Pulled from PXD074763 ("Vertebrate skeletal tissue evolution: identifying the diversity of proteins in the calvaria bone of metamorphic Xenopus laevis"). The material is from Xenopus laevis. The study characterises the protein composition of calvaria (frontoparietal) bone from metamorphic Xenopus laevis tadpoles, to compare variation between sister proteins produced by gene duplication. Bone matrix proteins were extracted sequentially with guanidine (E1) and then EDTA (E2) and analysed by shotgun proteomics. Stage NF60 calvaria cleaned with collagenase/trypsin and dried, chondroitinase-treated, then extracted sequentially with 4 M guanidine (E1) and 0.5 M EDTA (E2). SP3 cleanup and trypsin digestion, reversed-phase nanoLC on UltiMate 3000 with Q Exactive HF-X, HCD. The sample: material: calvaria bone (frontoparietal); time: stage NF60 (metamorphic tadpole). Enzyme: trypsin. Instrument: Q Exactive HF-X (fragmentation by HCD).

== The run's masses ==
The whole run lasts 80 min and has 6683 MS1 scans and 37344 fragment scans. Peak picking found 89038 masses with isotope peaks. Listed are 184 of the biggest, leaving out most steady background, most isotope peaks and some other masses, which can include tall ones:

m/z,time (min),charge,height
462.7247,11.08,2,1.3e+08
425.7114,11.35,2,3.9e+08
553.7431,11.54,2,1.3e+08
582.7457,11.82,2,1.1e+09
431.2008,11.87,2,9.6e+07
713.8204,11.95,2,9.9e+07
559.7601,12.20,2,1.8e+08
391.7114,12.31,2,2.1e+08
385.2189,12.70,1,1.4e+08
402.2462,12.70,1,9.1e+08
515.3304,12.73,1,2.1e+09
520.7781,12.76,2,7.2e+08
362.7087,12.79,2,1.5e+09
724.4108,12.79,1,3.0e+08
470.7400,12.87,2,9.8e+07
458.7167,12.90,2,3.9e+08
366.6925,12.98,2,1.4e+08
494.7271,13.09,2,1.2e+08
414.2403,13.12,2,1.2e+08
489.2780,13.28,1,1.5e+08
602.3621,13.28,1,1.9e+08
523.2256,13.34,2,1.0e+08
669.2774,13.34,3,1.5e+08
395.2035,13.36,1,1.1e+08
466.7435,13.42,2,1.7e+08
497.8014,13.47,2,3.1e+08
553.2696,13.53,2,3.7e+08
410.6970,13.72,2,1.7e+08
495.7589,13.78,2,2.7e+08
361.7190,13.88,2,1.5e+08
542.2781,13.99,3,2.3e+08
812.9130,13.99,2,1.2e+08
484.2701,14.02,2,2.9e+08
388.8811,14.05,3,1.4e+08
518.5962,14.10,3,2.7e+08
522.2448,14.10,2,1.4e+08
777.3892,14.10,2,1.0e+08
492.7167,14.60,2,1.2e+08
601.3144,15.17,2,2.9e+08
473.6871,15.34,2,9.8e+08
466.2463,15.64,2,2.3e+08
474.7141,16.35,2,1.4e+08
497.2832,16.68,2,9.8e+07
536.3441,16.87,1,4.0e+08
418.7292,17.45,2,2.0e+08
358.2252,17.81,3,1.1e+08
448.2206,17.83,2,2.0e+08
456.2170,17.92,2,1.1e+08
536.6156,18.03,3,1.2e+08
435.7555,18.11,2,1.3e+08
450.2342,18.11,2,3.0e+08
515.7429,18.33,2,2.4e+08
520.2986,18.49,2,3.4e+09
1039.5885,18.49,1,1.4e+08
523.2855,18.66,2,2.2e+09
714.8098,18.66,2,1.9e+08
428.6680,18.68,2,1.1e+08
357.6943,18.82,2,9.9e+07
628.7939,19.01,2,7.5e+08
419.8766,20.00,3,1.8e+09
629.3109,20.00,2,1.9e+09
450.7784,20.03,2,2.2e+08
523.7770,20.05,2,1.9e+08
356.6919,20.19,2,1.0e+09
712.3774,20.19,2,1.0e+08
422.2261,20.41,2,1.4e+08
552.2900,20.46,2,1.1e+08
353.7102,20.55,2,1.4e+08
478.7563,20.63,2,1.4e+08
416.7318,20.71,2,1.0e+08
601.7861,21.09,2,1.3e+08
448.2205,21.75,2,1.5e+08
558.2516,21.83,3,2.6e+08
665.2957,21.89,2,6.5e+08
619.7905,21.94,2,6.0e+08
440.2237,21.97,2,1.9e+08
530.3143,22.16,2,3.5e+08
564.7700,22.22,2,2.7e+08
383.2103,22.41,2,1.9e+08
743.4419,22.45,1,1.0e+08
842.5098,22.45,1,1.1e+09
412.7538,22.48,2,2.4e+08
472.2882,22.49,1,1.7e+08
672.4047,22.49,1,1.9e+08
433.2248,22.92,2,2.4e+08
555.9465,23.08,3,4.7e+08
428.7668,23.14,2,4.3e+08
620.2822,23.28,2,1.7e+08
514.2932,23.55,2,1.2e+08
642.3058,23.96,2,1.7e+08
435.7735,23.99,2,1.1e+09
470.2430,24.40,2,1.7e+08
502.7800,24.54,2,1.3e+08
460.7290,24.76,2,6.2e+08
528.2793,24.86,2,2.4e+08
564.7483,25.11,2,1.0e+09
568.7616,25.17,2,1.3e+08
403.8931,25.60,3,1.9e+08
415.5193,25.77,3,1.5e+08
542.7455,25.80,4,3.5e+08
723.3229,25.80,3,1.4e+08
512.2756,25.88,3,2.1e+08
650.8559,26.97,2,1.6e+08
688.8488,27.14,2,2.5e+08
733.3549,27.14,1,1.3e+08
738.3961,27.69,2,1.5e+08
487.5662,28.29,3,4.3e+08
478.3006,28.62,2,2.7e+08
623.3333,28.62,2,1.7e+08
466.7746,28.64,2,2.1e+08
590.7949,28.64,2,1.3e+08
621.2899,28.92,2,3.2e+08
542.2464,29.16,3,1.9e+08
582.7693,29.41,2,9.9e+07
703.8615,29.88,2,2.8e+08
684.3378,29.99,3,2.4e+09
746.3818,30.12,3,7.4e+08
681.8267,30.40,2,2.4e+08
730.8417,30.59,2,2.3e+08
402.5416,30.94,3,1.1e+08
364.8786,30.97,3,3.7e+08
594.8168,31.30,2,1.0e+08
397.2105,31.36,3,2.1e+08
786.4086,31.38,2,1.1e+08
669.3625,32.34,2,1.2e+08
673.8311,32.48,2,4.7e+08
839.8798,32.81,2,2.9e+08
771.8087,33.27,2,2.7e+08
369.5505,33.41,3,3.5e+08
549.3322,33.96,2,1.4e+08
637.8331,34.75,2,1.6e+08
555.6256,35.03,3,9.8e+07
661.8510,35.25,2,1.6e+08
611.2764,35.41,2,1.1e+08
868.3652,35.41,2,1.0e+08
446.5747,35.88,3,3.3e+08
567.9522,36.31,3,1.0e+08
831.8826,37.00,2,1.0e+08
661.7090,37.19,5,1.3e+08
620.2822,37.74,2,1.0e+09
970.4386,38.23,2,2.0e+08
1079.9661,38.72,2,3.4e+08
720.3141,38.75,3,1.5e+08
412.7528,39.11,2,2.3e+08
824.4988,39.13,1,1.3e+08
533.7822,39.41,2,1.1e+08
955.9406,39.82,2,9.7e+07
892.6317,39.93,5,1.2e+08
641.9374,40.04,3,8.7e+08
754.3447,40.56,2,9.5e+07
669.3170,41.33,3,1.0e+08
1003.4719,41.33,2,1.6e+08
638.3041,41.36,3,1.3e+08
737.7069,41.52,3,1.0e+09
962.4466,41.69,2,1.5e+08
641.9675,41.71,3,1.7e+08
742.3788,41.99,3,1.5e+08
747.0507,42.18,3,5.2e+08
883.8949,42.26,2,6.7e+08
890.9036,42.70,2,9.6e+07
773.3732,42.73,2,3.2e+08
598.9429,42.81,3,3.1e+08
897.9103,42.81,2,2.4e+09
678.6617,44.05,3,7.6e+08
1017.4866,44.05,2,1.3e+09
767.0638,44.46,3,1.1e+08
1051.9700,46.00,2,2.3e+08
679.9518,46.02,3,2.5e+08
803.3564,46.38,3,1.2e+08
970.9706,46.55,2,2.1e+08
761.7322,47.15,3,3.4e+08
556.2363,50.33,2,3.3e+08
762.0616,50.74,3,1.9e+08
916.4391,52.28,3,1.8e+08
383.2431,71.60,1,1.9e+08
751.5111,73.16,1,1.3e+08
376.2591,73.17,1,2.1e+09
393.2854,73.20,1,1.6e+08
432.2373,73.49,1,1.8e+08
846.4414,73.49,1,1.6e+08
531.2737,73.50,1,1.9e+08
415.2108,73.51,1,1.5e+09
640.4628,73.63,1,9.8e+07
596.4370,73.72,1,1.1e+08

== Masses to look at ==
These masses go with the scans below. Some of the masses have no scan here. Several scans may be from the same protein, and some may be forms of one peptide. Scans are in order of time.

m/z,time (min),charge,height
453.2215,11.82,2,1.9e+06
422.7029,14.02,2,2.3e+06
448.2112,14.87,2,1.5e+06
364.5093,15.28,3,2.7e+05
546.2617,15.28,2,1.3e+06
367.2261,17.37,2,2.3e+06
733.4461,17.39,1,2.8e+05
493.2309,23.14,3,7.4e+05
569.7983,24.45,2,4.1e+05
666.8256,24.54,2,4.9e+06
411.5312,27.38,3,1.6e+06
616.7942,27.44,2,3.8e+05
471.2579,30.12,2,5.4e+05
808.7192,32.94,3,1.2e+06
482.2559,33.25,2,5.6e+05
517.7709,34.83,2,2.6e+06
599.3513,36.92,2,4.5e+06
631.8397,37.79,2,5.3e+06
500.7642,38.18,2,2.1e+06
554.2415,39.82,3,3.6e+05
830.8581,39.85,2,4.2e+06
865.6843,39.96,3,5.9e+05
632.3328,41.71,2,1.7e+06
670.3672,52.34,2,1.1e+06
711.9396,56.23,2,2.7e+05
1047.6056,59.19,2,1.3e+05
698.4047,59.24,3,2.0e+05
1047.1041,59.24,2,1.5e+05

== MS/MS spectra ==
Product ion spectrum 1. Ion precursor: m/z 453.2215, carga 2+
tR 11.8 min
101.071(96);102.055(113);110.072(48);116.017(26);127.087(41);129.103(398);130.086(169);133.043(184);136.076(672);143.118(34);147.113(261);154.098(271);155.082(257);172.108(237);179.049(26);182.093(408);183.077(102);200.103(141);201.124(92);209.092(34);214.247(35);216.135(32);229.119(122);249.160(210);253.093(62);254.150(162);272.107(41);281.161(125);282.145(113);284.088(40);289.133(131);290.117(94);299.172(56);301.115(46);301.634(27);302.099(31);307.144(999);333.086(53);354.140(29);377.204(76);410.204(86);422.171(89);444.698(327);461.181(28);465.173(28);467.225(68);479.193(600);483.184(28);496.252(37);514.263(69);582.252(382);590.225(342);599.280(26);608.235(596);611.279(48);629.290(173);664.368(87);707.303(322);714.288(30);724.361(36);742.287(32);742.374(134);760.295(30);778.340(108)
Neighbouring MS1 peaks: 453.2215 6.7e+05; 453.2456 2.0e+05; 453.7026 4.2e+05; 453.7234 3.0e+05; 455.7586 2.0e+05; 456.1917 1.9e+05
Explained peaks: 147.113 [y1 +K]; 377.204 [y3 +TE]; 514.263 [y4 +H]; 629.290 [y5 +D]; 742.374 [y6 +L]; 129.103 [y1-18]; 130.086 [y1-17]; 496.252 [y4-18]; 611.279 [y5-18]; 724.361 [y6-18]; 249.160 [a2]; 102.055 [imm. E]; 110.072 [imm. H]; 136.076 [imm. Y]
Peptide: YLDHTEK
Confidence: 0.99
Protein: Complement C4 gamma chain (XELAEV_18039156mg, A0A974C709)

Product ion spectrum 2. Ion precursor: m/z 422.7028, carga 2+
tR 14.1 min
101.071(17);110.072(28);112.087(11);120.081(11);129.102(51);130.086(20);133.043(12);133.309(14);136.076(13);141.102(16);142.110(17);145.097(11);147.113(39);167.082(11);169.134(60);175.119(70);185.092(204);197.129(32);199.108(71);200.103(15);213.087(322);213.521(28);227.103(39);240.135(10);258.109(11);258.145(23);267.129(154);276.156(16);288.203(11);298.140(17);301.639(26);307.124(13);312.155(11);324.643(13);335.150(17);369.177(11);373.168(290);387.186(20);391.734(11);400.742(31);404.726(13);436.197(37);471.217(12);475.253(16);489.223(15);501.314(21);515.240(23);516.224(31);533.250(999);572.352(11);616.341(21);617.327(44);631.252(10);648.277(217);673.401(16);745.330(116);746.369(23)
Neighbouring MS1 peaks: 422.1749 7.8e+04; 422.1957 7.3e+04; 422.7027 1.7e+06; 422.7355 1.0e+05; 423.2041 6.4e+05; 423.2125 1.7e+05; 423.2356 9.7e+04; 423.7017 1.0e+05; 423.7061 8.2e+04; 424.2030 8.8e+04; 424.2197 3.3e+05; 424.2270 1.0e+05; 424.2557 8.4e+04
Explained peaks: 175.119 [y1 +R]; 335.150 [y2 +C[+57.0215]]; 436.197 [y3 +T]; 533.250 [y4 +P]; 267.129 [y4^2+]; 648.277 [y5 +D]; 324.643 [y5^2+]; 745.330 [y6 +P]; 373.168 [y6^2+]; 197.129 [b2 +VP]; 312.155 [b3 +D]; 515.240 [y4-18]; 516.224 [y4-17]; 631.252 [y5-17]; 169.134 [a2]; 185.092 [internal-PD-28]; 199.108 [internal-PT]; 213.087 [internal-PD]; 112.087 [imm. R-17]; 133.043 [imm. C(cam)]
Peptide: VPDPTC[+57.0215]R
Confidence: 0.99
Protein: Complement C4 gamma chain (XELAEV_18039156mg, A0A974C709)

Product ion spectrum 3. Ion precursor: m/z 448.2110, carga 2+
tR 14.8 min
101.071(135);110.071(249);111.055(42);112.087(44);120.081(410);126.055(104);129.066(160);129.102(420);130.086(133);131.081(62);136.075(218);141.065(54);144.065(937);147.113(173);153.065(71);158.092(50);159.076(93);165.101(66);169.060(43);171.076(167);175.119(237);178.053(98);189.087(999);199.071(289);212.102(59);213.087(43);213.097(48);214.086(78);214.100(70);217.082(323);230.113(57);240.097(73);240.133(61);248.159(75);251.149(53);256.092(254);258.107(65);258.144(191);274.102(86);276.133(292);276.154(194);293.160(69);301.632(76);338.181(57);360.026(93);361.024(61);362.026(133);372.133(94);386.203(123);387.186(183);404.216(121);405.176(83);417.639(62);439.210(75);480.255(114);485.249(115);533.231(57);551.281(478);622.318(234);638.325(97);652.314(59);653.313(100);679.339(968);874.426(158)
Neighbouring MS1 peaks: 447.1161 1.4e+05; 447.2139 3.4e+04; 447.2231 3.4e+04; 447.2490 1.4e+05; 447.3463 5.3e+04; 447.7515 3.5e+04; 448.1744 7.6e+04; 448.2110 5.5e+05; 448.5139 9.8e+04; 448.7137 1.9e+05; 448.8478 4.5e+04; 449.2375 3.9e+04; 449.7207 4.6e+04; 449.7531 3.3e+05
Explained peaks: 147.113 [y1 +K]; 276.154 [y2 +E]; 404.216 [y3 +Q]; 551.281 [y4 +F]; 622.318 [y5 +A]; 679.339 [y6 +G]; 217.082 [b2 +DT]; 274.102 [b3 +G]; 129.102 [y1-18]; 130.086 [y1-17]; 258.144 [y2-18]; 386.203 [y3-18]; 387.186 [y3-17]; 199.071 [b2-18]; 256.092 [b3-18]; 189.087 [a2]; 439.210 [prec-18^2+]; 129.066 [internal-GA]; 131.081 [internal-TG-28]; 141.065 [internal-TG-18]; 159.076 [internal-TG]; 212.102 [internal-TGA-18]; 230.113 [internal-TGA]; 240.097 [internal-QE-18]; 258.107 [internal-QE]; 276.133 [internal-FQ]; 405.176 [internal-FQE]; 101.071 [imm. Q]; 120.081 [imm. F]
Peptide: DTGAFQEK
Confidence: 0.99
Protein: Complement C4 gamma chain (XELAEV_18039156mg, A0A974C709)

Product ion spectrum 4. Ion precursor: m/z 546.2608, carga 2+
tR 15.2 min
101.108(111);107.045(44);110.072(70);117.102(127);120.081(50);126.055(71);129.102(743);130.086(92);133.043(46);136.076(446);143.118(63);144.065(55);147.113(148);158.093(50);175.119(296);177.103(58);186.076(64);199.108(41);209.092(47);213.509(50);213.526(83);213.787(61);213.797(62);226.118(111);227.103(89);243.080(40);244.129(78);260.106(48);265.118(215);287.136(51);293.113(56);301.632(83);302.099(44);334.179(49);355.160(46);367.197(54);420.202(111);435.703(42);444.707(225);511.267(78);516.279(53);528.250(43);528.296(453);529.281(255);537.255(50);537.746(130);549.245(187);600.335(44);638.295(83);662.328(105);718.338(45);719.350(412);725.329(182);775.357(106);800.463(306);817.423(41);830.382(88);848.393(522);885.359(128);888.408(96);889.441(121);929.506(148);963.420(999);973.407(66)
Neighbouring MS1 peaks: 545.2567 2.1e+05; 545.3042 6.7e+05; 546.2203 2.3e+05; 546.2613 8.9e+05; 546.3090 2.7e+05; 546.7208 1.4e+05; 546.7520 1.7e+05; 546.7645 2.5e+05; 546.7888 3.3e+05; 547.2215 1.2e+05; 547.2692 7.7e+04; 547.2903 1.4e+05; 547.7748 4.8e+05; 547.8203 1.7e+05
Explained peaks: 175.119 [y1 +R]; 420.202 [y3 +NM]; 549.245 [y4 +E]; 662.328 [y5 +L]; 719.350 [y6 +G]; 848.393 [y7 +E]; 963.420 [y8 +D]; 244.129 [b2 +KD]; 158.093 [y1-17]; 830.382 [y7-18]; 226.118 [b2-18]; 227.103 [b2-17]; 355.160 [b3-18]; 101.108 [a1]; 537.255 [prec-18^2+]; 537.746 [prec-17^2+]; 302.099 [internal-DEG]
Peptide: KDEGLENMR
Confidence: 0.99
Protein: Complement C4 gamma chain (XELAEV_18039156mg, A0A974C709)

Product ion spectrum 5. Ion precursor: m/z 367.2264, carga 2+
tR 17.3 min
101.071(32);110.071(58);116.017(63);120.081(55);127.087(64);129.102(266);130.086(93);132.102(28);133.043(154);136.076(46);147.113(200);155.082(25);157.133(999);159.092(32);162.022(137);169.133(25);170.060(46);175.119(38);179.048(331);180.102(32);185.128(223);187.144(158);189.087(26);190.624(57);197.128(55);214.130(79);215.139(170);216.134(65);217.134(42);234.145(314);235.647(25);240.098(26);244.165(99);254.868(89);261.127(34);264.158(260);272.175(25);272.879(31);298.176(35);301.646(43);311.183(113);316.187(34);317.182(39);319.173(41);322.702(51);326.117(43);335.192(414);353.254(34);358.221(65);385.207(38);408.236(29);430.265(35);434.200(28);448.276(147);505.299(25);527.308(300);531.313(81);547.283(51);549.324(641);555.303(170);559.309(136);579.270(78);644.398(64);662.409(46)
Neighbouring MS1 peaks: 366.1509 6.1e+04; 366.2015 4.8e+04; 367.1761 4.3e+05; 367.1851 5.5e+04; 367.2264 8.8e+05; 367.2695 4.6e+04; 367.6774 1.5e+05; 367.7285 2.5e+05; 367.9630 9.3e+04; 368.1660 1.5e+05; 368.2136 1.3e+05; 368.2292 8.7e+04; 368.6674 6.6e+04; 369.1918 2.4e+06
Explained peaks: 147.113 [y1 +K]; 234.145 [y2 +S]; 335.192 [y3 +T]; 448.276 [y4 +L]; 549.324 [y5 +T]; 662.409 [y6 +L]; 185.128 [b2 +AL]; 129.102 [y1-18]; 130.086 [y1-17]; 216.134 [y2-18]; 317.182 [y3-18]; 430.265 [y4-18]; 531.313 [y5-18]; 644.398 [y6-18]; 322.702 [y6-18^2+]; 157.133 [a2]; 358.221 [prec-18^2+]; 187.144 [internal-LT-28]; 189.087 [internal-TS]; 197.128 [internal-LT-18]; 215.139 [internal-LT]; 298.176 [internal-TLT-18]; 316.187 [internal-TLT]
Peptide: ALTLTSK
Confidence: 0.99
Protein: Complement C4 gamma chain (XELAEV_18039156mg, A0A974C709)

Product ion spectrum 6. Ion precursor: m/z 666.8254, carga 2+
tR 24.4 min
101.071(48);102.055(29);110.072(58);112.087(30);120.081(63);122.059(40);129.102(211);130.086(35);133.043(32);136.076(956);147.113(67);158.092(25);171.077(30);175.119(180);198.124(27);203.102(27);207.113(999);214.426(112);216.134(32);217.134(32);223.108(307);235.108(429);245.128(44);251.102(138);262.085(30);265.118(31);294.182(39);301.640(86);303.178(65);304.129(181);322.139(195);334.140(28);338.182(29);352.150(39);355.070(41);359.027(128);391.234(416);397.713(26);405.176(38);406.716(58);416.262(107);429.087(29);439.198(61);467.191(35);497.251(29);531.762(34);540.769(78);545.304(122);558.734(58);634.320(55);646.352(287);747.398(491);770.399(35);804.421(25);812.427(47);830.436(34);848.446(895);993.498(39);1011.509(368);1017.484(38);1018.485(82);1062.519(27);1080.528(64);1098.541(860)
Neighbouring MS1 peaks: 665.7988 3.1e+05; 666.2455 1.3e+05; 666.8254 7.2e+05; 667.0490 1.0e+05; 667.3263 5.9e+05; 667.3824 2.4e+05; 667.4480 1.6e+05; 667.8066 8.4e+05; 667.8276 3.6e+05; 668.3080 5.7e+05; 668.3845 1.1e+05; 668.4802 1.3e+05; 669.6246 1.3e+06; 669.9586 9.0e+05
Explained peaks: 175.119 [y1 +R]; 303.178 [y2 +Q]; 416.262 [y3 +L]; 545.304 [y4 +E]; 646.352 [y5 +T]; 747.398 [y6 +T]; 848.446 [y7 +T]; 1011.509 [y8 +Y]; 1098.541 [y9 +S]; 235.108 [b2 +AY]; 322.139 [b3 +S]; 158.092 [y1-17]; 830.436 [y7-18]; 993.498 [y8-18]; 497.251 [y8-18^2+]; 1080.528 [y9-18]; 540.769 [y9-18^2+]; 304.129 [b3-18]; 467.191 [b4-18]; 207.113 [a2]; 203.102 [internal-TT]; 223.108 [internal-YS-28]; 251.102 [internal-YS]; 265.118 [internal-YT]; 334.140 [internal-SYT-18]; 352.150 [internal-SYT]; 101.071 [imm. Q]; 102.055 [imm. E]; 112.087 [imm. R-17]; 136.076 [imm. Y]
Peptide: AYSYTTTELQR
Confidence: 0.99
Protein: Complement C4 gamma chain (XELAEV_18039156mg, A0A974C709)

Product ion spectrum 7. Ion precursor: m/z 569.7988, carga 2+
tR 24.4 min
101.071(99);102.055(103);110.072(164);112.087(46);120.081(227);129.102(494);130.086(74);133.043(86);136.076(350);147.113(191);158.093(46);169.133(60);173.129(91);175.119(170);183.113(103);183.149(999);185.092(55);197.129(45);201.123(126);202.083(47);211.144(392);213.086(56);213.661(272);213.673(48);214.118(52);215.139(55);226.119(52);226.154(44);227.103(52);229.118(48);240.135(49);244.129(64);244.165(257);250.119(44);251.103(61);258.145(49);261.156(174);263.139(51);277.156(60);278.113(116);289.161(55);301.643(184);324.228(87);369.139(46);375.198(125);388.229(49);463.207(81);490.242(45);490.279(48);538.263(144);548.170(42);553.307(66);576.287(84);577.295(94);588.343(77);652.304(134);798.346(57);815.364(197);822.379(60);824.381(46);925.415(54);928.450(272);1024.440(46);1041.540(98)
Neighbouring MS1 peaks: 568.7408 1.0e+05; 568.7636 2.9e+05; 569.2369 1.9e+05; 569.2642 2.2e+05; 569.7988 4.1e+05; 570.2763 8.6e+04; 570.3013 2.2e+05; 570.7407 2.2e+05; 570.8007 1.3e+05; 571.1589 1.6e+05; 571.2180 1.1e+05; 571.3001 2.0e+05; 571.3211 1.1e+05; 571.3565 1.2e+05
Explained peaks: 147.113 [y1 +K]; 261.156 [y2 +N]; 375.198 [y3 +N]; 538.263 [y4 +Y]; 652.304 [y5 +N]; 815.364 [y6 +Y]; 928.450 [y7 +L]; 1041.540 [y8 +I]; 211.144 [b2 +PI]; 324.228 [b3 +L]; 129.102 [y1-18]; 130.086 [y1-17]; 244.129 [y2-17]; 798.346 [y6-17]; 183.149 [a2]; 250.119 [internal-YN-28]; 277.156 [internal-LY]; 278.113 [internal-YN]; 136.076 [imm. Y]
Peptide: PILYNYNNK
Confidence: 0.99
Protein: Complement C4 gamma chain (XELAEV_18039156mg, A0A974C709)

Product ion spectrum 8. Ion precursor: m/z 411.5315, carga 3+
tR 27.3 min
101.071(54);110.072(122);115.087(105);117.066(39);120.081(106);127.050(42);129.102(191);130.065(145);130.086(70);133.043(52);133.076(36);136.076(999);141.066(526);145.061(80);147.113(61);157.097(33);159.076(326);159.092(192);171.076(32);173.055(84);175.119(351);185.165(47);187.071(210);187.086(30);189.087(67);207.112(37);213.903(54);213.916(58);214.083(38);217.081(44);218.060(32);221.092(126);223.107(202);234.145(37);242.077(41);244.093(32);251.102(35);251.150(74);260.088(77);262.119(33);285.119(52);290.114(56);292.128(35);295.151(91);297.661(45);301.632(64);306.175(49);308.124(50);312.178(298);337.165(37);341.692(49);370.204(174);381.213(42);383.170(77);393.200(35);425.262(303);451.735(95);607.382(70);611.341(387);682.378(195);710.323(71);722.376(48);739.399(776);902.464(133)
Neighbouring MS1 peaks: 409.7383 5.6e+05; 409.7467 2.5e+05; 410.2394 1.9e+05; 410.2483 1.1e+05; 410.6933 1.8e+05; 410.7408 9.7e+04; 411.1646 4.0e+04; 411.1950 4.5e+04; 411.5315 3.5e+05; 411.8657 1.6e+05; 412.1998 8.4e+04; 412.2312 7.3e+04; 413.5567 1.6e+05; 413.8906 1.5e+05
Explained peaks: 175.119 [y1 +R]; 312.178 [y2 +H]; 425.262 [y3 +L]; 611.341 [y4 +W]; 306.175 [y4^2+]; 682.378 [y5 +A]; 341.692 [y5^2+]; 739.399 [y6 +G]; 370.204 [y6^2+]; 902.464 [y7 +Y]; 451.735 [y7^2+]; 187.071 [b2 +AD]; 244.093 [b3 +G]; 295.151 [y2-17]; 297.661 [y4-17^2+]; 722.376 [y6-17]; 159.076 [a2]; 117.066 [internal-GS-28]; 127.050 [internal-GS-18]; 145.061 [internal-GS]; 173.055 [internal-DG]; 221.092 [internal-YG]; 223.107 [internal-SY-28]; 242.077 [internal-DGS-18]; 251.102 [internal-SY]; 251.150 [internal-LH]; 260.088 [internal-DGS]; 290.114 [internal-GSY-18]; 292.128 [internal-YGA]; 308.124 [internal-GSY]; 110.072 [imm. H]; 136.076 [imm. Y]; 159.092 [imm. W]
Peptide: ADGSYGAWLHR
Confidence: 0.99
Protein: Complement C4 gamma chain (XELAEV_18039156mg, A0A974C709)

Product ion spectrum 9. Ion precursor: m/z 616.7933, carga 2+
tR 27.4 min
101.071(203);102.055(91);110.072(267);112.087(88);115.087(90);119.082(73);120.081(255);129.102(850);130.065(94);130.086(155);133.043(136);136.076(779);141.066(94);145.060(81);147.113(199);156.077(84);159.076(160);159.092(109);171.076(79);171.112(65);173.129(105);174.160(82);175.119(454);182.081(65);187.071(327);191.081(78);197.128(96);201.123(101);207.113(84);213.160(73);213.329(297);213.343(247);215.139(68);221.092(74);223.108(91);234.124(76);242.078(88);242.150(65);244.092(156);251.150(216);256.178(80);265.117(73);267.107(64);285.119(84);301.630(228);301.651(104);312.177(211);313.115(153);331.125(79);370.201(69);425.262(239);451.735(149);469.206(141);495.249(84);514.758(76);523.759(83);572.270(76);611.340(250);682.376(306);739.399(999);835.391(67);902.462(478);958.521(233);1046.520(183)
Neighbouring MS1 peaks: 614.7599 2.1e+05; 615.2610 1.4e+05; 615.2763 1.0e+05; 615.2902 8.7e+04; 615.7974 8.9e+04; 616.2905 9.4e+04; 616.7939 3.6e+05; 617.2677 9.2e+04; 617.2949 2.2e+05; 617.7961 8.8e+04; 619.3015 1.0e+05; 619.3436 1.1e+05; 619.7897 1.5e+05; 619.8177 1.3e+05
Same neutral mass as scan 8, in a different charge state and at about the same time. The peaks in common include scan 8's y2, y3, y4, y5, y6, y6^2+, y7 and y7^2+.
Explained peaks: 175.119 [y1 +R]; 312.177 [y2 +H]; 425.262 [y3 +L]; 611.340 [y4 +W]; 682.376 [y5 +A]; 739.399 [y6 +G]; 370.201 [y6^2+]; 902.462 [y7 +Y]; 451.735 [y7^2+]; 495.249 [y8^2+ +S]; 1046.520 [y9 +G]; 523.759 [y9^2+]; 187.071 [b2 +AD]; 244.092 [b3 +G]; 331.125 [b4 +S]; 514.758 [y9-18^2+]; 572.270 [y10-18^2+]; 313.115 [b4-18]; 159.076 [a2]; 145.060 [internal-GS]; 221.092 [internal-YG]; 251.150 [internal-LH]; 110.072 [imm. H]; 112.087 [imm. R-17]; 136.076 [imm. Y]; 159.092 [imm. W]
Peptide: ADGSYGAWLHR
Confidence: 0.99
Protein: Complement C4 gamma chain (XELAEV_18039156mg, A0A974C709)

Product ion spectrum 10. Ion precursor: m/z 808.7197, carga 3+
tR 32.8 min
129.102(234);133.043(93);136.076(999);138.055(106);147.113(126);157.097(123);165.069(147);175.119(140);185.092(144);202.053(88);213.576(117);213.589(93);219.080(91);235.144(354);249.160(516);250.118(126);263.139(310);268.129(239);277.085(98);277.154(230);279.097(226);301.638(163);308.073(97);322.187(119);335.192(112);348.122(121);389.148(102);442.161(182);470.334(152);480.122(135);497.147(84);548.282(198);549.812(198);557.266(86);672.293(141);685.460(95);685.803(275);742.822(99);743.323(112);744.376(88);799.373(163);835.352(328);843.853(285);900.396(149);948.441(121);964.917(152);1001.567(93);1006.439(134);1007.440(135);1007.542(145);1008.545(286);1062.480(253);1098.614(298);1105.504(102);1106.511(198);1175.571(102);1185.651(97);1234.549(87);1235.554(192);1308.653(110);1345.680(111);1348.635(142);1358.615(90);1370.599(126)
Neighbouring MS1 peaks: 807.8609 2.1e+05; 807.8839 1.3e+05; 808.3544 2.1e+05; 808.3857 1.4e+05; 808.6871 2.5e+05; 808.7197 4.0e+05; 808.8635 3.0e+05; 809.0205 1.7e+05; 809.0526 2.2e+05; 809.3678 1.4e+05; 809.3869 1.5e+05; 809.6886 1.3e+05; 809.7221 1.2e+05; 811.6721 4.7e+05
Explained peaks: 147.113 [y1 +K]; 470.334 [y4 +PLI]; 685.460 [y6 +SK]; 1001.567 [y10]; 1098.614 [y11 +P]; 549.812 [y11^2+]; 1185.651 [y12 +S]; 1345.680 [y13 +C[+57.0215]]; 263.139 [b2 +VY]; 129.102 [y1-18]; 235.144 [a2]; 389.148 [internal-MEQ]; 133.043 [imm. C(cam)]; 136.076 [imm. Y]
Peptide: VYMEQAEDIC[+57.0215]SPGSGDSKPLIK
Confidence: 0.90
Protein: Complement C4 gamma chain (XELAEV_18039156mg, A0A974C709)

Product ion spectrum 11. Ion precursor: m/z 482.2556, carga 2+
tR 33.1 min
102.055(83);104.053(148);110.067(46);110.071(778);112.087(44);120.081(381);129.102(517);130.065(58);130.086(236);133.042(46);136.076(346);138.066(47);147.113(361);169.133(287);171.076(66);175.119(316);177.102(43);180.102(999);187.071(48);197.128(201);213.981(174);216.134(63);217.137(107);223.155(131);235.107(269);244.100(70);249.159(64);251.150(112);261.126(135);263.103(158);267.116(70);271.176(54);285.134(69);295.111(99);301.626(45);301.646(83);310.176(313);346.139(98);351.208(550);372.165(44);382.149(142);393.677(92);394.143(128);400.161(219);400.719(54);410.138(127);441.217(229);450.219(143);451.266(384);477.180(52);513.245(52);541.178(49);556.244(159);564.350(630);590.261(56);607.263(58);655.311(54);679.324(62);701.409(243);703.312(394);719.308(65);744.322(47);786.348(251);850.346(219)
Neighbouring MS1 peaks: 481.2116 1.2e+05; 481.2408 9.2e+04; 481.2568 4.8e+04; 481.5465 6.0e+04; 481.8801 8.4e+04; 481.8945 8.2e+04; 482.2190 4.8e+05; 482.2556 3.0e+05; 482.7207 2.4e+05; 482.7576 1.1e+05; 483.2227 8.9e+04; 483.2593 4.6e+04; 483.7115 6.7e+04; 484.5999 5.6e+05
Explained peaks: 175.119 [y1 +R]; 451.266 [y3 +YL]; 564.350 [y4 +I]; 701.409 [y5 +H]; 351.208 [y5^2+]; 263.103 [b2 +DF]; 400.161 [b3 +H]; 513.245 [b4 +I]; 271.176 [y2-17]; 382.149 [b3-18]; 235.107 [a2]; 372.165 [a3]; 110.071 [imm. H]; 112.087 [imm. R-17]; 120.081 [imm. F]; 136.076 [imm. Y]
Peptide: DFHIYLR
Confidence: 0.90
Protein: Complement C4 gamma chain (XELAEV_18039156mg, A0A974C709)

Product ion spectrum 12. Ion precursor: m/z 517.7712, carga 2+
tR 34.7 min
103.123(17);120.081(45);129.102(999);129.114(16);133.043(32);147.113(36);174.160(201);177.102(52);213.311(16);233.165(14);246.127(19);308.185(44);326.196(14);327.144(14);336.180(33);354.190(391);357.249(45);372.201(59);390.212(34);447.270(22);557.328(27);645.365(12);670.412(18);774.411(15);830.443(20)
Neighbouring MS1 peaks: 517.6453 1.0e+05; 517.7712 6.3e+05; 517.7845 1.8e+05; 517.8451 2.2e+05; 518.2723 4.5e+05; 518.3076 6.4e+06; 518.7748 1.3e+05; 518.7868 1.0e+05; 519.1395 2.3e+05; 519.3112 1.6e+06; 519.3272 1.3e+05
Explained peaks: 147.113 [y1 +K]; 357.249 [y3 +PL]; 557.328 [y5 +AE]; 670.412 [y6 +I]; 830.443 [y7 +C[+57.0215]]; 129.102 [y1-18]; 177.102 [a2]; 120.081 [imm. F]; 133.043 [imm. C(cam)]
Peptide: GFC[+57.0215]IAEPLK
Confidence: 0.90
Protein: Complement C4 gamma chain (XELAEV_18039156mg, A0A974C709)

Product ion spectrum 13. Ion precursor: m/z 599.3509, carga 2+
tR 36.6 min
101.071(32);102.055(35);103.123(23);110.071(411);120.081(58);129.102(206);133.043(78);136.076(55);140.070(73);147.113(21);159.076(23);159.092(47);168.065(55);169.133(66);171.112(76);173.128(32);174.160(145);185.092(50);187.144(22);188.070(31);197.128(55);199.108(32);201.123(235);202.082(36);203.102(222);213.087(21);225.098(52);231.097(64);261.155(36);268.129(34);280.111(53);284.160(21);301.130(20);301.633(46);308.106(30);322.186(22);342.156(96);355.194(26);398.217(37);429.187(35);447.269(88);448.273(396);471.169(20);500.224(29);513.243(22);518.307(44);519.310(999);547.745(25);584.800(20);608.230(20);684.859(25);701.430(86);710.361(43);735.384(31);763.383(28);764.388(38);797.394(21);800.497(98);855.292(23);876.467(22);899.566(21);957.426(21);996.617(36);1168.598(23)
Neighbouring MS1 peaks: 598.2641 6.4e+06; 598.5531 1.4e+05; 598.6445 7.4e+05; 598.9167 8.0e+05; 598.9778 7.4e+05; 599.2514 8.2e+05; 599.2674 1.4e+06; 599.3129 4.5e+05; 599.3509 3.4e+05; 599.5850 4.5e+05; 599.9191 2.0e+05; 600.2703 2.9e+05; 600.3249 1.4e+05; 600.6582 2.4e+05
Explained peaks: 701.430 [y7]; 800.497 [y8 +V]; 899.566 [y9 +V]; 996.617 [y10 +P]; 202.082 [b2 +SN]
Peptide: SNPVVSVVALGR
Confidence: 0.90
Protein: Complement C4 gamma chain (XELAEV_18039156mg, A0A974C709)
Probably mixed in: DLPTSIYQLHLDHNK [z=3] - 147.113 [y1]; 261.155 [y2]; 398.217 [y3]; 513.243 [y4]; 763.383 [y6]; 876.467 [y7]; 1168.598 [b10]

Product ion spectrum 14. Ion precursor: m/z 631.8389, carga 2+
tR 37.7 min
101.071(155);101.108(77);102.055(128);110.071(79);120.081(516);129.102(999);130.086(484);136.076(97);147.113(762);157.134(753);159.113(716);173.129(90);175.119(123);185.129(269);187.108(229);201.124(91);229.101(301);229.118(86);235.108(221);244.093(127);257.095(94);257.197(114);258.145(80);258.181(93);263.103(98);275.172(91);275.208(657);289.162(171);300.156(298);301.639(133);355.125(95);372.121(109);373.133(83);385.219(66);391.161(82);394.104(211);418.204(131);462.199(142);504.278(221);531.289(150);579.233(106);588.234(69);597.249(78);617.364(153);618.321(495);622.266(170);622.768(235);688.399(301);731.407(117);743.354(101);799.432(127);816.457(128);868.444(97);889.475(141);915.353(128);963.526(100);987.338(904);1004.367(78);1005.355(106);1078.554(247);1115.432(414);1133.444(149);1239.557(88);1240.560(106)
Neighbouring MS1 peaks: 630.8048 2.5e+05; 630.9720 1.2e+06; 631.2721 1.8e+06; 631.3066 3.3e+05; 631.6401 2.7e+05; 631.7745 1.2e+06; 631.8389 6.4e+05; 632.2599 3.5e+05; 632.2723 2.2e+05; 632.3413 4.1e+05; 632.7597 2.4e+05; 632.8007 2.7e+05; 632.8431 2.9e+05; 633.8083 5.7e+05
Explained peaks: 147.113 [y1 +K]; 275.172 [y2 +Q]; 504.278 [y4 +TQ]; 617.364 [y5 +L]; 688.399 [y6 +A]; 816.457 [y7 +Q]; 963.526 [y8 +F]; 1078.554 [y9 +D]; 185.129 [b2 +AI]; 300.156 [b3 +D]; 129.102 [y1-18]; 130.086 [y1-17]; 258.145 [y2-17]; 385.219 [y3-18]; 799.432 [y7-17]; 157.134 [a2]; 391.161 [internal-DFQ]; 462.199 [internal-DFQA]; 101.071 [imm. Q]; 101.108 [imm. K]; 120.081 [imm. F]
Peptide: AIDFQALTQQK
Confidence: 0.99
Protein: Complement C4 gamma chain (XELAEV_18039156mg, A0A974C709)

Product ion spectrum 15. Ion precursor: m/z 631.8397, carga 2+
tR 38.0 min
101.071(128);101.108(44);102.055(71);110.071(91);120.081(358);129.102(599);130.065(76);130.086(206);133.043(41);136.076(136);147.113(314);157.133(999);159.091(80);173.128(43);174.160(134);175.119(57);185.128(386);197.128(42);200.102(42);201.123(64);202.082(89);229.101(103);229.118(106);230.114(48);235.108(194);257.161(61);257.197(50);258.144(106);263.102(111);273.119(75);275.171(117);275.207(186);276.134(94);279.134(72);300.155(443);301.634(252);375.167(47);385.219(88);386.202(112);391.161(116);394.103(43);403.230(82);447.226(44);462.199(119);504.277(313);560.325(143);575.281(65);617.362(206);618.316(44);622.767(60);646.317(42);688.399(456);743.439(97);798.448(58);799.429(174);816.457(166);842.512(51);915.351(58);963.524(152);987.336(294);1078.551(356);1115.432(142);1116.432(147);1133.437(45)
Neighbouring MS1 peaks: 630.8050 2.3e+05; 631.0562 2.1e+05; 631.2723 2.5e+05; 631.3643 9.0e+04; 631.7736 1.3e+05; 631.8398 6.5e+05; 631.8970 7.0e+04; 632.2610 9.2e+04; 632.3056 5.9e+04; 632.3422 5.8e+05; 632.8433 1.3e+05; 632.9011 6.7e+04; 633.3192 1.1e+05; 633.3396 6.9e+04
Same precursor as scan 14 and at about the same time. Recurring here: that scan's y1, y2, y4, y5, y6, y7, y8 and y9.
Explained peaks: 147.113 [y1 +K]; 275.171 [y2 +Q]; 403.230 [y3 +Q]; 504.277 [y4 +T]; 617.362 [y5 +L]; 688.399 [y6 +A]; 816.457 [y7 +Q]; 963.524 [y8 +F]; 1078.551 [y9 +D]; 185.128 [b2 +AI]; 300.155 [b3 +D]; 447.226 [b4 +F]; 575.281 [b5 +Q]; 646.317 [b6 +A]; 129.102 [y1-18]; 130.086 [y1-17]; 257.161 [y2-18]; 258.144 [y2-17]; 385.219 [y3-18]; 386.202 [y3-17]; 798.448 [y7-18]; 799.429 [y7-17]; 157.133 [a2]; 200.102 [internal-QA]; 201.123 [internal-ID-28]; 229.118 [internal-ID]; 230.114 [internal-TQ]; 235.108 [internal-DF-28]; 263.102 [internal-DF]; 276.134 [internal-FQ]; 391.161 [internal-DFQ]; 462.199 [internal-DFQA]; 101.071 [imm. Q]; 101.108 [imm. K]; 120.081 [imm. F]
Peptide: AIDFQALTQQK
Confidence: 0.99
Protein: Complement C4 gamma chain (XELAEV_18039156mg, A0A974C709)

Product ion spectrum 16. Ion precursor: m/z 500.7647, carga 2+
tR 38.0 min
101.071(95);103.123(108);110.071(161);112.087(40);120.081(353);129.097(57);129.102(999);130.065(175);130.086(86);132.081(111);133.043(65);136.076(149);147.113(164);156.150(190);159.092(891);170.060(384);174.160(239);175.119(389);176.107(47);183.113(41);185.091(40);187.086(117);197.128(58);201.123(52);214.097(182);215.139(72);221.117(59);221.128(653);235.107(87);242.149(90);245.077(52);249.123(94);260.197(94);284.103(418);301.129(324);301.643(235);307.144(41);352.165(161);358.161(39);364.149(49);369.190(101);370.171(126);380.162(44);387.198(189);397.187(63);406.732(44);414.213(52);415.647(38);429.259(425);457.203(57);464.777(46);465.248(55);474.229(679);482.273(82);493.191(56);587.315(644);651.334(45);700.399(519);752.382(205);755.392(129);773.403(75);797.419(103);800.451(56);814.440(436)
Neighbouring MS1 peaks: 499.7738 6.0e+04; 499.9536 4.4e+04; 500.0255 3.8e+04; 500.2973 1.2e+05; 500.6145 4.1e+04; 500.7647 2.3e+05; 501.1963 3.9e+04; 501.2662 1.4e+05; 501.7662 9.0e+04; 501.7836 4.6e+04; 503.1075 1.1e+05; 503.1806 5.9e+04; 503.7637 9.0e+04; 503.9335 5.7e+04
Explained peaks: 175.119 [y1 +R]; 387.198 [y3 +PD]; 474.229 [y4 +S]; 587.315 [y5 +L]; 700.399 [y6 +L]; 814.440 [y7 +N]; 301.129 [b2 +WN]; 414.213 [b3 +L]; 369.190 [y3-18]; 370.171 [y3-17]; 457.203 [y4-17]; 797.419 [y7-17]; 284.103 [b2-17]; 397.187 [b3-17]; 183.113 [internal-LS-18]; 185.091 [internal-SP]; 201.123 [internal-LS]; 112.087 [imm. R-17]; 159.092 [imm. W]
Peptide: WNLLSPDR
Confidence: 0.99
Protein: Complement C4 gamma chain (XELAEV_18039156mg, A0A974C709)

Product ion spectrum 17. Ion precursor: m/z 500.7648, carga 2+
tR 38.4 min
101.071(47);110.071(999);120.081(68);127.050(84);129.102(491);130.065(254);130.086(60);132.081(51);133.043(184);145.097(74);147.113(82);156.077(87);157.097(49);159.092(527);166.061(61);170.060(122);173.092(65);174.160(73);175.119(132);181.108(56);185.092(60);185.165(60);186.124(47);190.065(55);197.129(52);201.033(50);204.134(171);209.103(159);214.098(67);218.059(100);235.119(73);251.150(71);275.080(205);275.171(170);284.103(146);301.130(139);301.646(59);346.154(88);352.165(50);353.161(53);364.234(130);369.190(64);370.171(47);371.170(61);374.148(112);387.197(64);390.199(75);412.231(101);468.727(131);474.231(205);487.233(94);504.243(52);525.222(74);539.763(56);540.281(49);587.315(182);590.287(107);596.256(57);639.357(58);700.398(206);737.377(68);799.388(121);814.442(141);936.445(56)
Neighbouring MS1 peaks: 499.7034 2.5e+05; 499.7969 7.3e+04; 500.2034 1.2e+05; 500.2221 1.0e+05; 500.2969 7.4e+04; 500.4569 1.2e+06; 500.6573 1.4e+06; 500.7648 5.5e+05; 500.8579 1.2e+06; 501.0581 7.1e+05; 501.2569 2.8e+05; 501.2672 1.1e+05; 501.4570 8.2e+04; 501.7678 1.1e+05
The same precursor as scan 16 and at about the same time. Shared peaks include scan 16's b2, y1, y3, y4, y5, y6 and y7.
Explained peaks: 175.119 [y1 +R]; 387.197 [y3 +PD]; 474.231 [y4 +S]; 587.315 [y5 +L]; 700.398 [y6 +L]; 814.442 [y7 +N]; 301.130 [b2 +WN]; 369.190 [y3-18]; 370.171 [y3-17]; 284.103 [b2-17]; 159.092 [imm. W]
Peptide: WNLLSPDR
Confidence: 0.99
Protein: Complement C4 gamma chain (XELAEV_18039156mg, A0A974C709)

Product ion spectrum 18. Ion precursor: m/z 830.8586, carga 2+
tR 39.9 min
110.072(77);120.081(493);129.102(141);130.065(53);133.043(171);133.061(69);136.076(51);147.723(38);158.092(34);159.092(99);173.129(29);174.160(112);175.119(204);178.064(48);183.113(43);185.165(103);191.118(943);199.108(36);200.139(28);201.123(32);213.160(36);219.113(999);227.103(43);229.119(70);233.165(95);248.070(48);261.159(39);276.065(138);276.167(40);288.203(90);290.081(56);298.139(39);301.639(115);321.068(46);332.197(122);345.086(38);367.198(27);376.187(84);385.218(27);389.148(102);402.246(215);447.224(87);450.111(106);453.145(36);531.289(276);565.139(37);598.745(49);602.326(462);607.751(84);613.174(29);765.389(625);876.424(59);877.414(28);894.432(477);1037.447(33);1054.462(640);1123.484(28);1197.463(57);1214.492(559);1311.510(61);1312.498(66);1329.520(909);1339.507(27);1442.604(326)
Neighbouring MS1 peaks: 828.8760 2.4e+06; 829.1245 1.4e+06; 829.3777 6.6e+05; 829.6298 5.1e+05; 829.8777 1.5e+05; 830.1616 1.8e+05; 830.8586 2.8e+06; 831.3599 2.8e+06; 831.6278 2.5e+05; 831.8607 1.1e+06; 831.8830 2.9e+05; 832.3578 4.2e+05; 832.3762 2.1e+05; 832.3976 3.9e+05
Explained peaks: 175.119 [y1 +R]; 288.203 [y2 +L]; 402.246 [y3 +N]; 531.289 [y4 +E]; 602.326 [y5 +A]; 765.389 [y6 +Y]; 894.432 [y7 +E]; 1054.462 [y8 +C[+57.0215]]; 1214.492 [y9 +C[+57.0215]]; 607.751 [y9^2+]; 1329.520 [y10 +D]; 1442.604 [y11 +L]; 219.113 [b2 +AF]; 332.197 [b3 +L]; 447.224 [b4 +D]; 158.092 [y1-17]; 385.218 [y3-17]; 876.424 [y7-18]; 1197.463 [y9-17]; 598.745 [y9-18^2+]; 1311.510 [y10-18]; 1312.498 [y10-17]; 191.118 [a2]; 201.123 [internal-LD-28]; 229.119 [internal-LD]; 233.165 [internal-FL-28]; 248.070 [internal-DC[+57.0215]-28]; 261.159 [internal-FL]; 276.065 [internal-DC[+57.0215]]; 290.081 [internal-C[+57.0215]E]; 321.068 [internal-C[+57.0215]C[+57.0215]]; 376.187 [internal-FLD]; 389.148 [internal-LDC[+57.0215]]; 450.111 [internal-C[+57.0215]C[+57.0215]E]; 453.145 [internal-C[+57.0215]EY]; 565.139 [internal-DC[+57.0215]C[+57.0215]E]; 613.174 [internal-C[+57.0215]C[+57.0215]EY]; 120.081 [imm. F]; 133.043 [imm. C(cam)]; 136.076 [imm. Y]
Peptide: AFLDC[+57.0215]C[+57.0215]EYAENLR
Confidence: 0.99
Protein: Complement C4 gamma chain (XELAEV_18039156mg, A0A974C709)

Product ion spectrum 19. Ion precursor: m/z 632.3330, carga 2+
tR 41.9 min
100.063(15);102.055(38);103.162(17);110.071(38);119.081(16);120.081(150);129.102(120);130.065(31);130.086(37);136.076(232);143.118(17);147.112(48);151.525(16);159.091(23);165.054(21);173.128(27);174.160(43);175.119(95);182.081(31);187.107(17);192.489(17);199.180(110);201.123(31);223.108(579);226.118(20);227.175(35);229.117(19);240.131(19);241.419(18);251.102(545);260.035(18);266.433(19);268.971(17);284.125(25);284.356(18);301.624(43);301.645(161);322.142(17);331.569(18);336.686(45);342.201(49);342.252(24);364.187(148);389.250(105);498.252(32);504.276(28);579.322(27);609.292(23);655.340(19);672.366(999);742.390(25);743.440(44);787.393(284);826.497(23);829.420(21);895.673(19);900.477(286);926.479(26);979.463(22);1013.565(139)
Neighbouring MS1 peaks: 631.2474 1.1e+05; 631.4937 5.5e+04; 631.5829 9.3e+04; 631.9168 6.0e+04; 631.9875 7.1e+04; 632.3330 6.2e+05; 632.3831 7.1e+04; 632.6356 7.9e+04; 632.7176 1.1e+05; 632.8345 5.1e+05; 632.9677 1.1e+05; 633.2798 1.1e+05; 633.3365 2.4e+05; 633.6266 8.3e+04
Explained peaks: 175.119 [y1 +R]; 389.250 [y3 +IT]; 504.276 [y4 +D]; 672.366 [y6 +PA]; 336.686 [y6^2+]; 787.393 [y7 +D]; 900.477 [y8 +I]; 1013.565 [y9 +I]; 251.102 [b2 +SY]; 364.187 [b3 +I]; 655.340 [y6-17]; 223.108 [a2]; 199.180 [internal-II-28]; 201.123 [internal-ID-28]; 227.175 [internal-II]; 229.117 [internal-ID]; 284.125 [internal-DPA]; 342.201 [internal-IID]; 498.252 [internal-PADIT]; 136.076 [imm. Y]
Peptide: SYIIDPADITR
Confidence: 0.99
Protein: Complement C4 gamma chain (XELAEV_18039156mg, A0A974C709)

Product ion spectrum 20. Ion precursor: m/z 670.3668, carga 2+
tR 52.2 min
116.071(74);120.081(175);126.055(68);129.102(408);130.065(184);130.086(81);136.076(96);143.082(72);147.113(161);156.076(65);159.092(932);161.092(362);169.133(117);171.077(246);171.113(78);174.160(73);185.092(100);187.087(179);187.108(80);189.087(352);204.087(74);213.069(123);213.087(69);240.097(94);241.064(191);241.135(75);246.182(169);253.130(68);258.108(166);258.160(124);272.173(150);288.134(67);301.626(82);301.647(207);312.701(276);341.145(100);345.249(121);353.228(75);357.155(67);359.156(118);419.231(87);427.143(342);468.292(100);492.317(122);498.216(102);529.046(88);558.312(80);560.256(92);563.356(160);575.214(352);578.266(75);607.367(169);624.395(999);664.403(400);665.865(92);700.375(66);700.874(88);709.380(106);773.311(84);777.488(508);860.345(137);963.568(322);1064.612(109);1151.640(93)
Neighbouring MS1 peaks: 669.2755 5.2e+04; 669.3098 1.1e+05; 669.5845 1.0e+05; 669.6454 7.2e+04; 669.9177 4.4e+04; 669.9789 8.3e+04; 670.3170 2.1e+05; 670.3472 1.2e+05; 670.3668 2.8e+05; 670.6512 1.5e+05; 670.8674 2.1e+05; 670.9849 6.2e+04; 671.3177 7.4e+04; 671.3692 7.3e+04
Explained peaks: 147.113 [y1 +K]; 246.182 [y2 +V]; 345.249 [y3 +V]; 492.317 [y4 +F]; 563.356 [y5 +A]; 664.403 [y6 +T]; 777.488 [y7 +L]; 963.568 [y8 +W]; 1064.612 [y9 +T]; 1151.640 [y10 +S]; 189.087 [b2 +TS]; 129.102 [y1-18]; 130.086 [y1-17]; 171.077 [b2-18]; 258.108 [b3-18]; 359.156 [b4-18]; 161.092 [a2]; 288.134 [internal-TW]; 419.231 [internal-TAFV]; 120.081 [imm. F]; 159.092 [imm. W]
Peptide: TSSTWLTAFVVK
Confidence: 0.99
Protein: Complement C4 gamma chain (XELAEV_18039156mg, A0A974C709)

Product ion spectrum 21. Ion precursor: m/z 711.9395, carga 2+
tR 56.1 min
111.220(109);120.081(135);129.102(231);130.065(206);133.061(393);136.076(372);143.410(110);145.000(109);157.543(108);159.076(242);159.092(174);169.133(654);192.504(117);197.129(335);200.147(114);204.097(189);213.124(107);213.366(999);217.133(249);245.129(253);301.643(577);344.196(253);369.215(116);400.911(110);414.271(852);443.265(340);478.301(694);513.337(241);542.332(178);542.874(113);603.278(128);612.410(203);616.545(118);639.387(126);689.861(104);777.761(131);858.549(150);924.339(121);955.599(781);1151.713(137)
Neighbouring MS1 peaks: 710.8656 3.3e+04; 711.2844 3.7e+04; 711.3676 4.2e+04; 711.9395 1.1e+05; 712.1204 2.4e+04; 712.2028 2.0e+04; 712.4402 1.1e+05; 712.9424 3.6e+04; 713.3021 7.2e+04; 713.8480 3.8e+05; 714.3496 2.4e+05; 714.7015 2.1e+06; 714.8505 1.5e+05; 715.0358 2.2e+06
Explained peaks: 414.271 [y4]; 513.337 [y5 +V]; 612.410 [y6 +V]; 858.549 [y8 +FV]; 955.599 [y9 +P]; 478.301 [y9^2+]; 1151.713 [y11 +PV]; 159.076 [b2 +SA]; 369.215 [b4 +LP]; 129.102 [y1-18]; 344.196 [internal-VPF]; 443.265 [internal-VPFV]; 542.332 [internal-PFVVV]; 639.387 [internal-PVPFVV]; 120.081 [imm. F]
Peptide: SALPVPFVVVPIGK
Confidence: 0.99
Protein: Complement C4 gamma chain (XELAEV_18039156mg, A0A974C709)

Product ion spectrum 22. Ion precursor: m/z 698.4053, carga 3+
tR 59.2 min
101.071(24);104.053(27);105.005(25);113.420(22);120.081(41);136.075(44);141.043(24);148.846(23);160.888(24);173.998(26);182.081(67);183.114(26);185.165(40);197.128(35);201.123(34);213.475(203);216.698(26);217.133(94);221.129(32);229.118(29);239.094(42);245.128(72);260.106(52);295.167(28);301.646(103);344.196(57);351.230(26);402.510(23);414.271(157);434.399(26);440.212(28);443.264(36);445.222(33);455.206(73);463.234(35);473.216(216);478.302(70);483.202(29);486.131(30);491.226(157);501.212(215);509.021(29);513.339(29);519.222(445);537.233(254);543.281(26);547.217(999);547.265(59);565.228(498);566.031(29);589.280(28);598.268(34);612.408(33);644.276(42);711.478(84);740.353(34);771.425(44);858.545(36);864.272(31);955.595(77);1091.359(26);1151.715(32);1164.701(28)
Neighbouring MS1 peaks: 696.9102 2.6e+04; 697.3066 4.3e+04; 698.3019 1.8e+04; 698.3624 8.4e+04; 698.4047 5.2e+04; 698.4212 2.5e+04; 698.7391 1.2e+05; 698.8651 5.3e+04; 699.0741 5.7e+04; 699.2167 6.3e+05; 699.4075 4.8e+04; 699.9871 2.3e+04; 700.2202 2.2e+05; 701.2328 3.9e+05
Against scan 21, this peptide measures about 670.33 Da heavier. Recurring here: scan 21's y4, y5, y6, y8, y9, y9^2+ and y11.
Explained peaks: 414.271 [y4]; 513.339 [y5 +V]; 612.408 [y6 +V]; 711.478 [y7 +V]; 858.545 [y8 +F]; 955.595 [y9 +P]; 478.302 [y9^2+]; 1151.715 [y11 +PV]; 229.118 [b2 +EV]; 740.353 [b8-18]; 201.123 [a2]; 120.081 [imm. F]
Peptide: EVTVGANSALPVPFVVVPIGK
Confidence: 0.90
Protein: Complement C4 gamma chain (XELAEV_18039156mg, A0A974C709)

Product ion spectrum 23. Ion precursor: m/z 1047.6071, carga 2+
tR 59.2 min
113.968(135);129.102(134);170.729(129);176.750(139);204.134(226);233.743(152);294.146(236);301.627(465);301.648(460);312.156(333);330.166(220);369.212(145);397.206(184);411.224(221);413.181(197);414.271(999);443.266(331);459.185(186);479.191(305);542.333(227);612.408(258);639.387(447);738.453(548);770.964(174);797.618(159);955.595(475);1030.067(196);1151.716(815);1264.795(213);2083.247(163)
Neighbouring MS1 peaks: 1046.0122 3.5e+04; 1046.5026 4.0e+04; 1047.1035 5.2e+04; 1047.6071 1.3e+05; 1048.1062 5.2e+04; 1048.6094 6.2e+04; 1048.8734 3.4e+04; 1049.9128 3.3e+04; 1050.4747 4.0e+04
Explained peaks: 204.134 [y2 +GK]; 414.271 [y4 +PI]; 612.408 [y6 +VV]; 955.595 [y9 +PFV]; 1151.716 [y11 +PV]; 1264.795 [y12 +L]; 330.166 [b3 +EVT]; 129.102 [y1-18]; 312.156 [b3-18]; 411.224 [b4-18]; 369.212 [internal-SALP]; 443.266 [internal-VPFV]; 542.333 [internal-PFVVV]; 639.387 [internal-PVPFVV]
Peptide: EVTVGANSALPVPFVVVPIGK isolated at M+1
Confidence: 0.90
Protein: Complement C4 gamma chain (XELAEV_18039156mg, A0A974C709)

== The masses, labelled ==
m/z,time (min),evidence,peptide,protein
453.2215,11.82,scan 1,YLDHTEK,Complement C4 gamma chain (A0A974C709)
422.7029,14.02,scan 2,VPDPTC[+57.0215]R,Complement C4 gamma chain (A0A974C709)
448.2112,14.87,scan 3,DTGAFQEK,Complement C4 gamma chain (A0A974C709)
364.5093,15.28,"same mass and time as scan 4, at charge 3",KDEGLENMR,Complement C4 gamma chain (A0A974C709)
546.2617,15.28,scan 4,KDEGLENMR,Complement C4 gamma chain (A0A974C709)
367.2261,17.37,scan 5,ALTLTSK,Complement C4 gamma chain (A0A974C709)
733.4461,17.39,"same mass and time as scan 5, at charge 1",ALTLTSK,Complement C4 gamma chain (A0A974C709)
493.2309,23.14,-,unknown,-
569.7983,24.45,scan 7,PILYNYNNK,Complement C4 gamma chain (A0A974C709)
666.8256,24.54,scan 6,AYSYTTTELQR,Complement C4 gamma chain (A0A974C709)
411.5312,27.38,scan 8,ADGSYGAWLHR,Complement C4 gamma chain (A0A974C709)
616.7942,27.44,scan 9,ADGSYGAWLHR,Complement C4 gamma chain (A0A974C709)
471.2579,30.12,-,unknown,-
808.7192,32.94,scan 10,VYMEQAEDIC[+57.0215]SPGSGDSKPLIK,Complement C4 gamma chain (A0A974C709)
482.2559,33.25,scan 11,DFHIYLR,Complement C4 gamma chain (A0A974C709)
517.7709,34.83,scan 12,GFC[+57.0215]IAEPLK,Complement C4 gamma chain (A0A974C709)
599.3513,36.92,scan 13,SNPVVSVVALGR,Complement C4 gamma chain (A0A974C709)
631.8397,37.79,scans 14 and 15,AIDFQALTQQK,Complement C4 gamma chain (A0A974C709)
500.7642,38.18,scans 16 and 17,WNLLSPDR,Complement C4 gamma chain (A0A974C709)
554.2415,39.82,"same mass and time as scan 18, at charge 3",AFLDC[+57.0215]C[+57.0215]EYAENLR,Complement C4 gamma chain (A0A974C709)
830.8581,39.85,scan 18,AFLDC[+57.0215]C[+57.0215]EYAENLR,Complement C4 gamma chain (A0A974C709)
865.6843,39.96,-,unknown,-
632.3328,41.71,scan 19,SYIIDPADITR,Complement C4 gamma chain (A0A974C709)
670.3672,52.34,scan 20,TSSTWLTAFVVK,Complement C4 gamma chain (A0A974C709)
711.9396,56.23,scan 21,SALPVPFVVVPIGK,Complement C4 gamma chain (A0A974C709)
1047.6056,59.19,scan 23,EVTVGANSALPVPFVVVPIGK isolated at M+1,Complement C4 gamma chain (A0A974C709)
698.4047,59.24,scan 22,EVTVGANSALPVPFVVVPIGK,Complement C4 gamma chain (A0A974C709)
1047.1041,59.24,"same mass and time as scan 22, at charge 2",EVTVGANSALPVPFVVVPIGK,Complement C4 gamma chain (A0A974C709)

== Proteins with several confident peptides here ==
- Scans 1, 2, 3, 4, 5, 6, 7, 8, 9, 10, 11, 12, 13, 14, 15, 16, 17, 18, 19, 20, 21, 22 and 23: 19 peptides of Complement C4 gamma chain (XELAEV_18039156mg, A0A974C709). These scans cover residues 661-682, 706-712, 714-726, 805-813, 819-825, 840-848, 854-908, 933-943, 1013-1036, 1048-1070, 1099-1106 and 1179-1185 of its 1683 residues.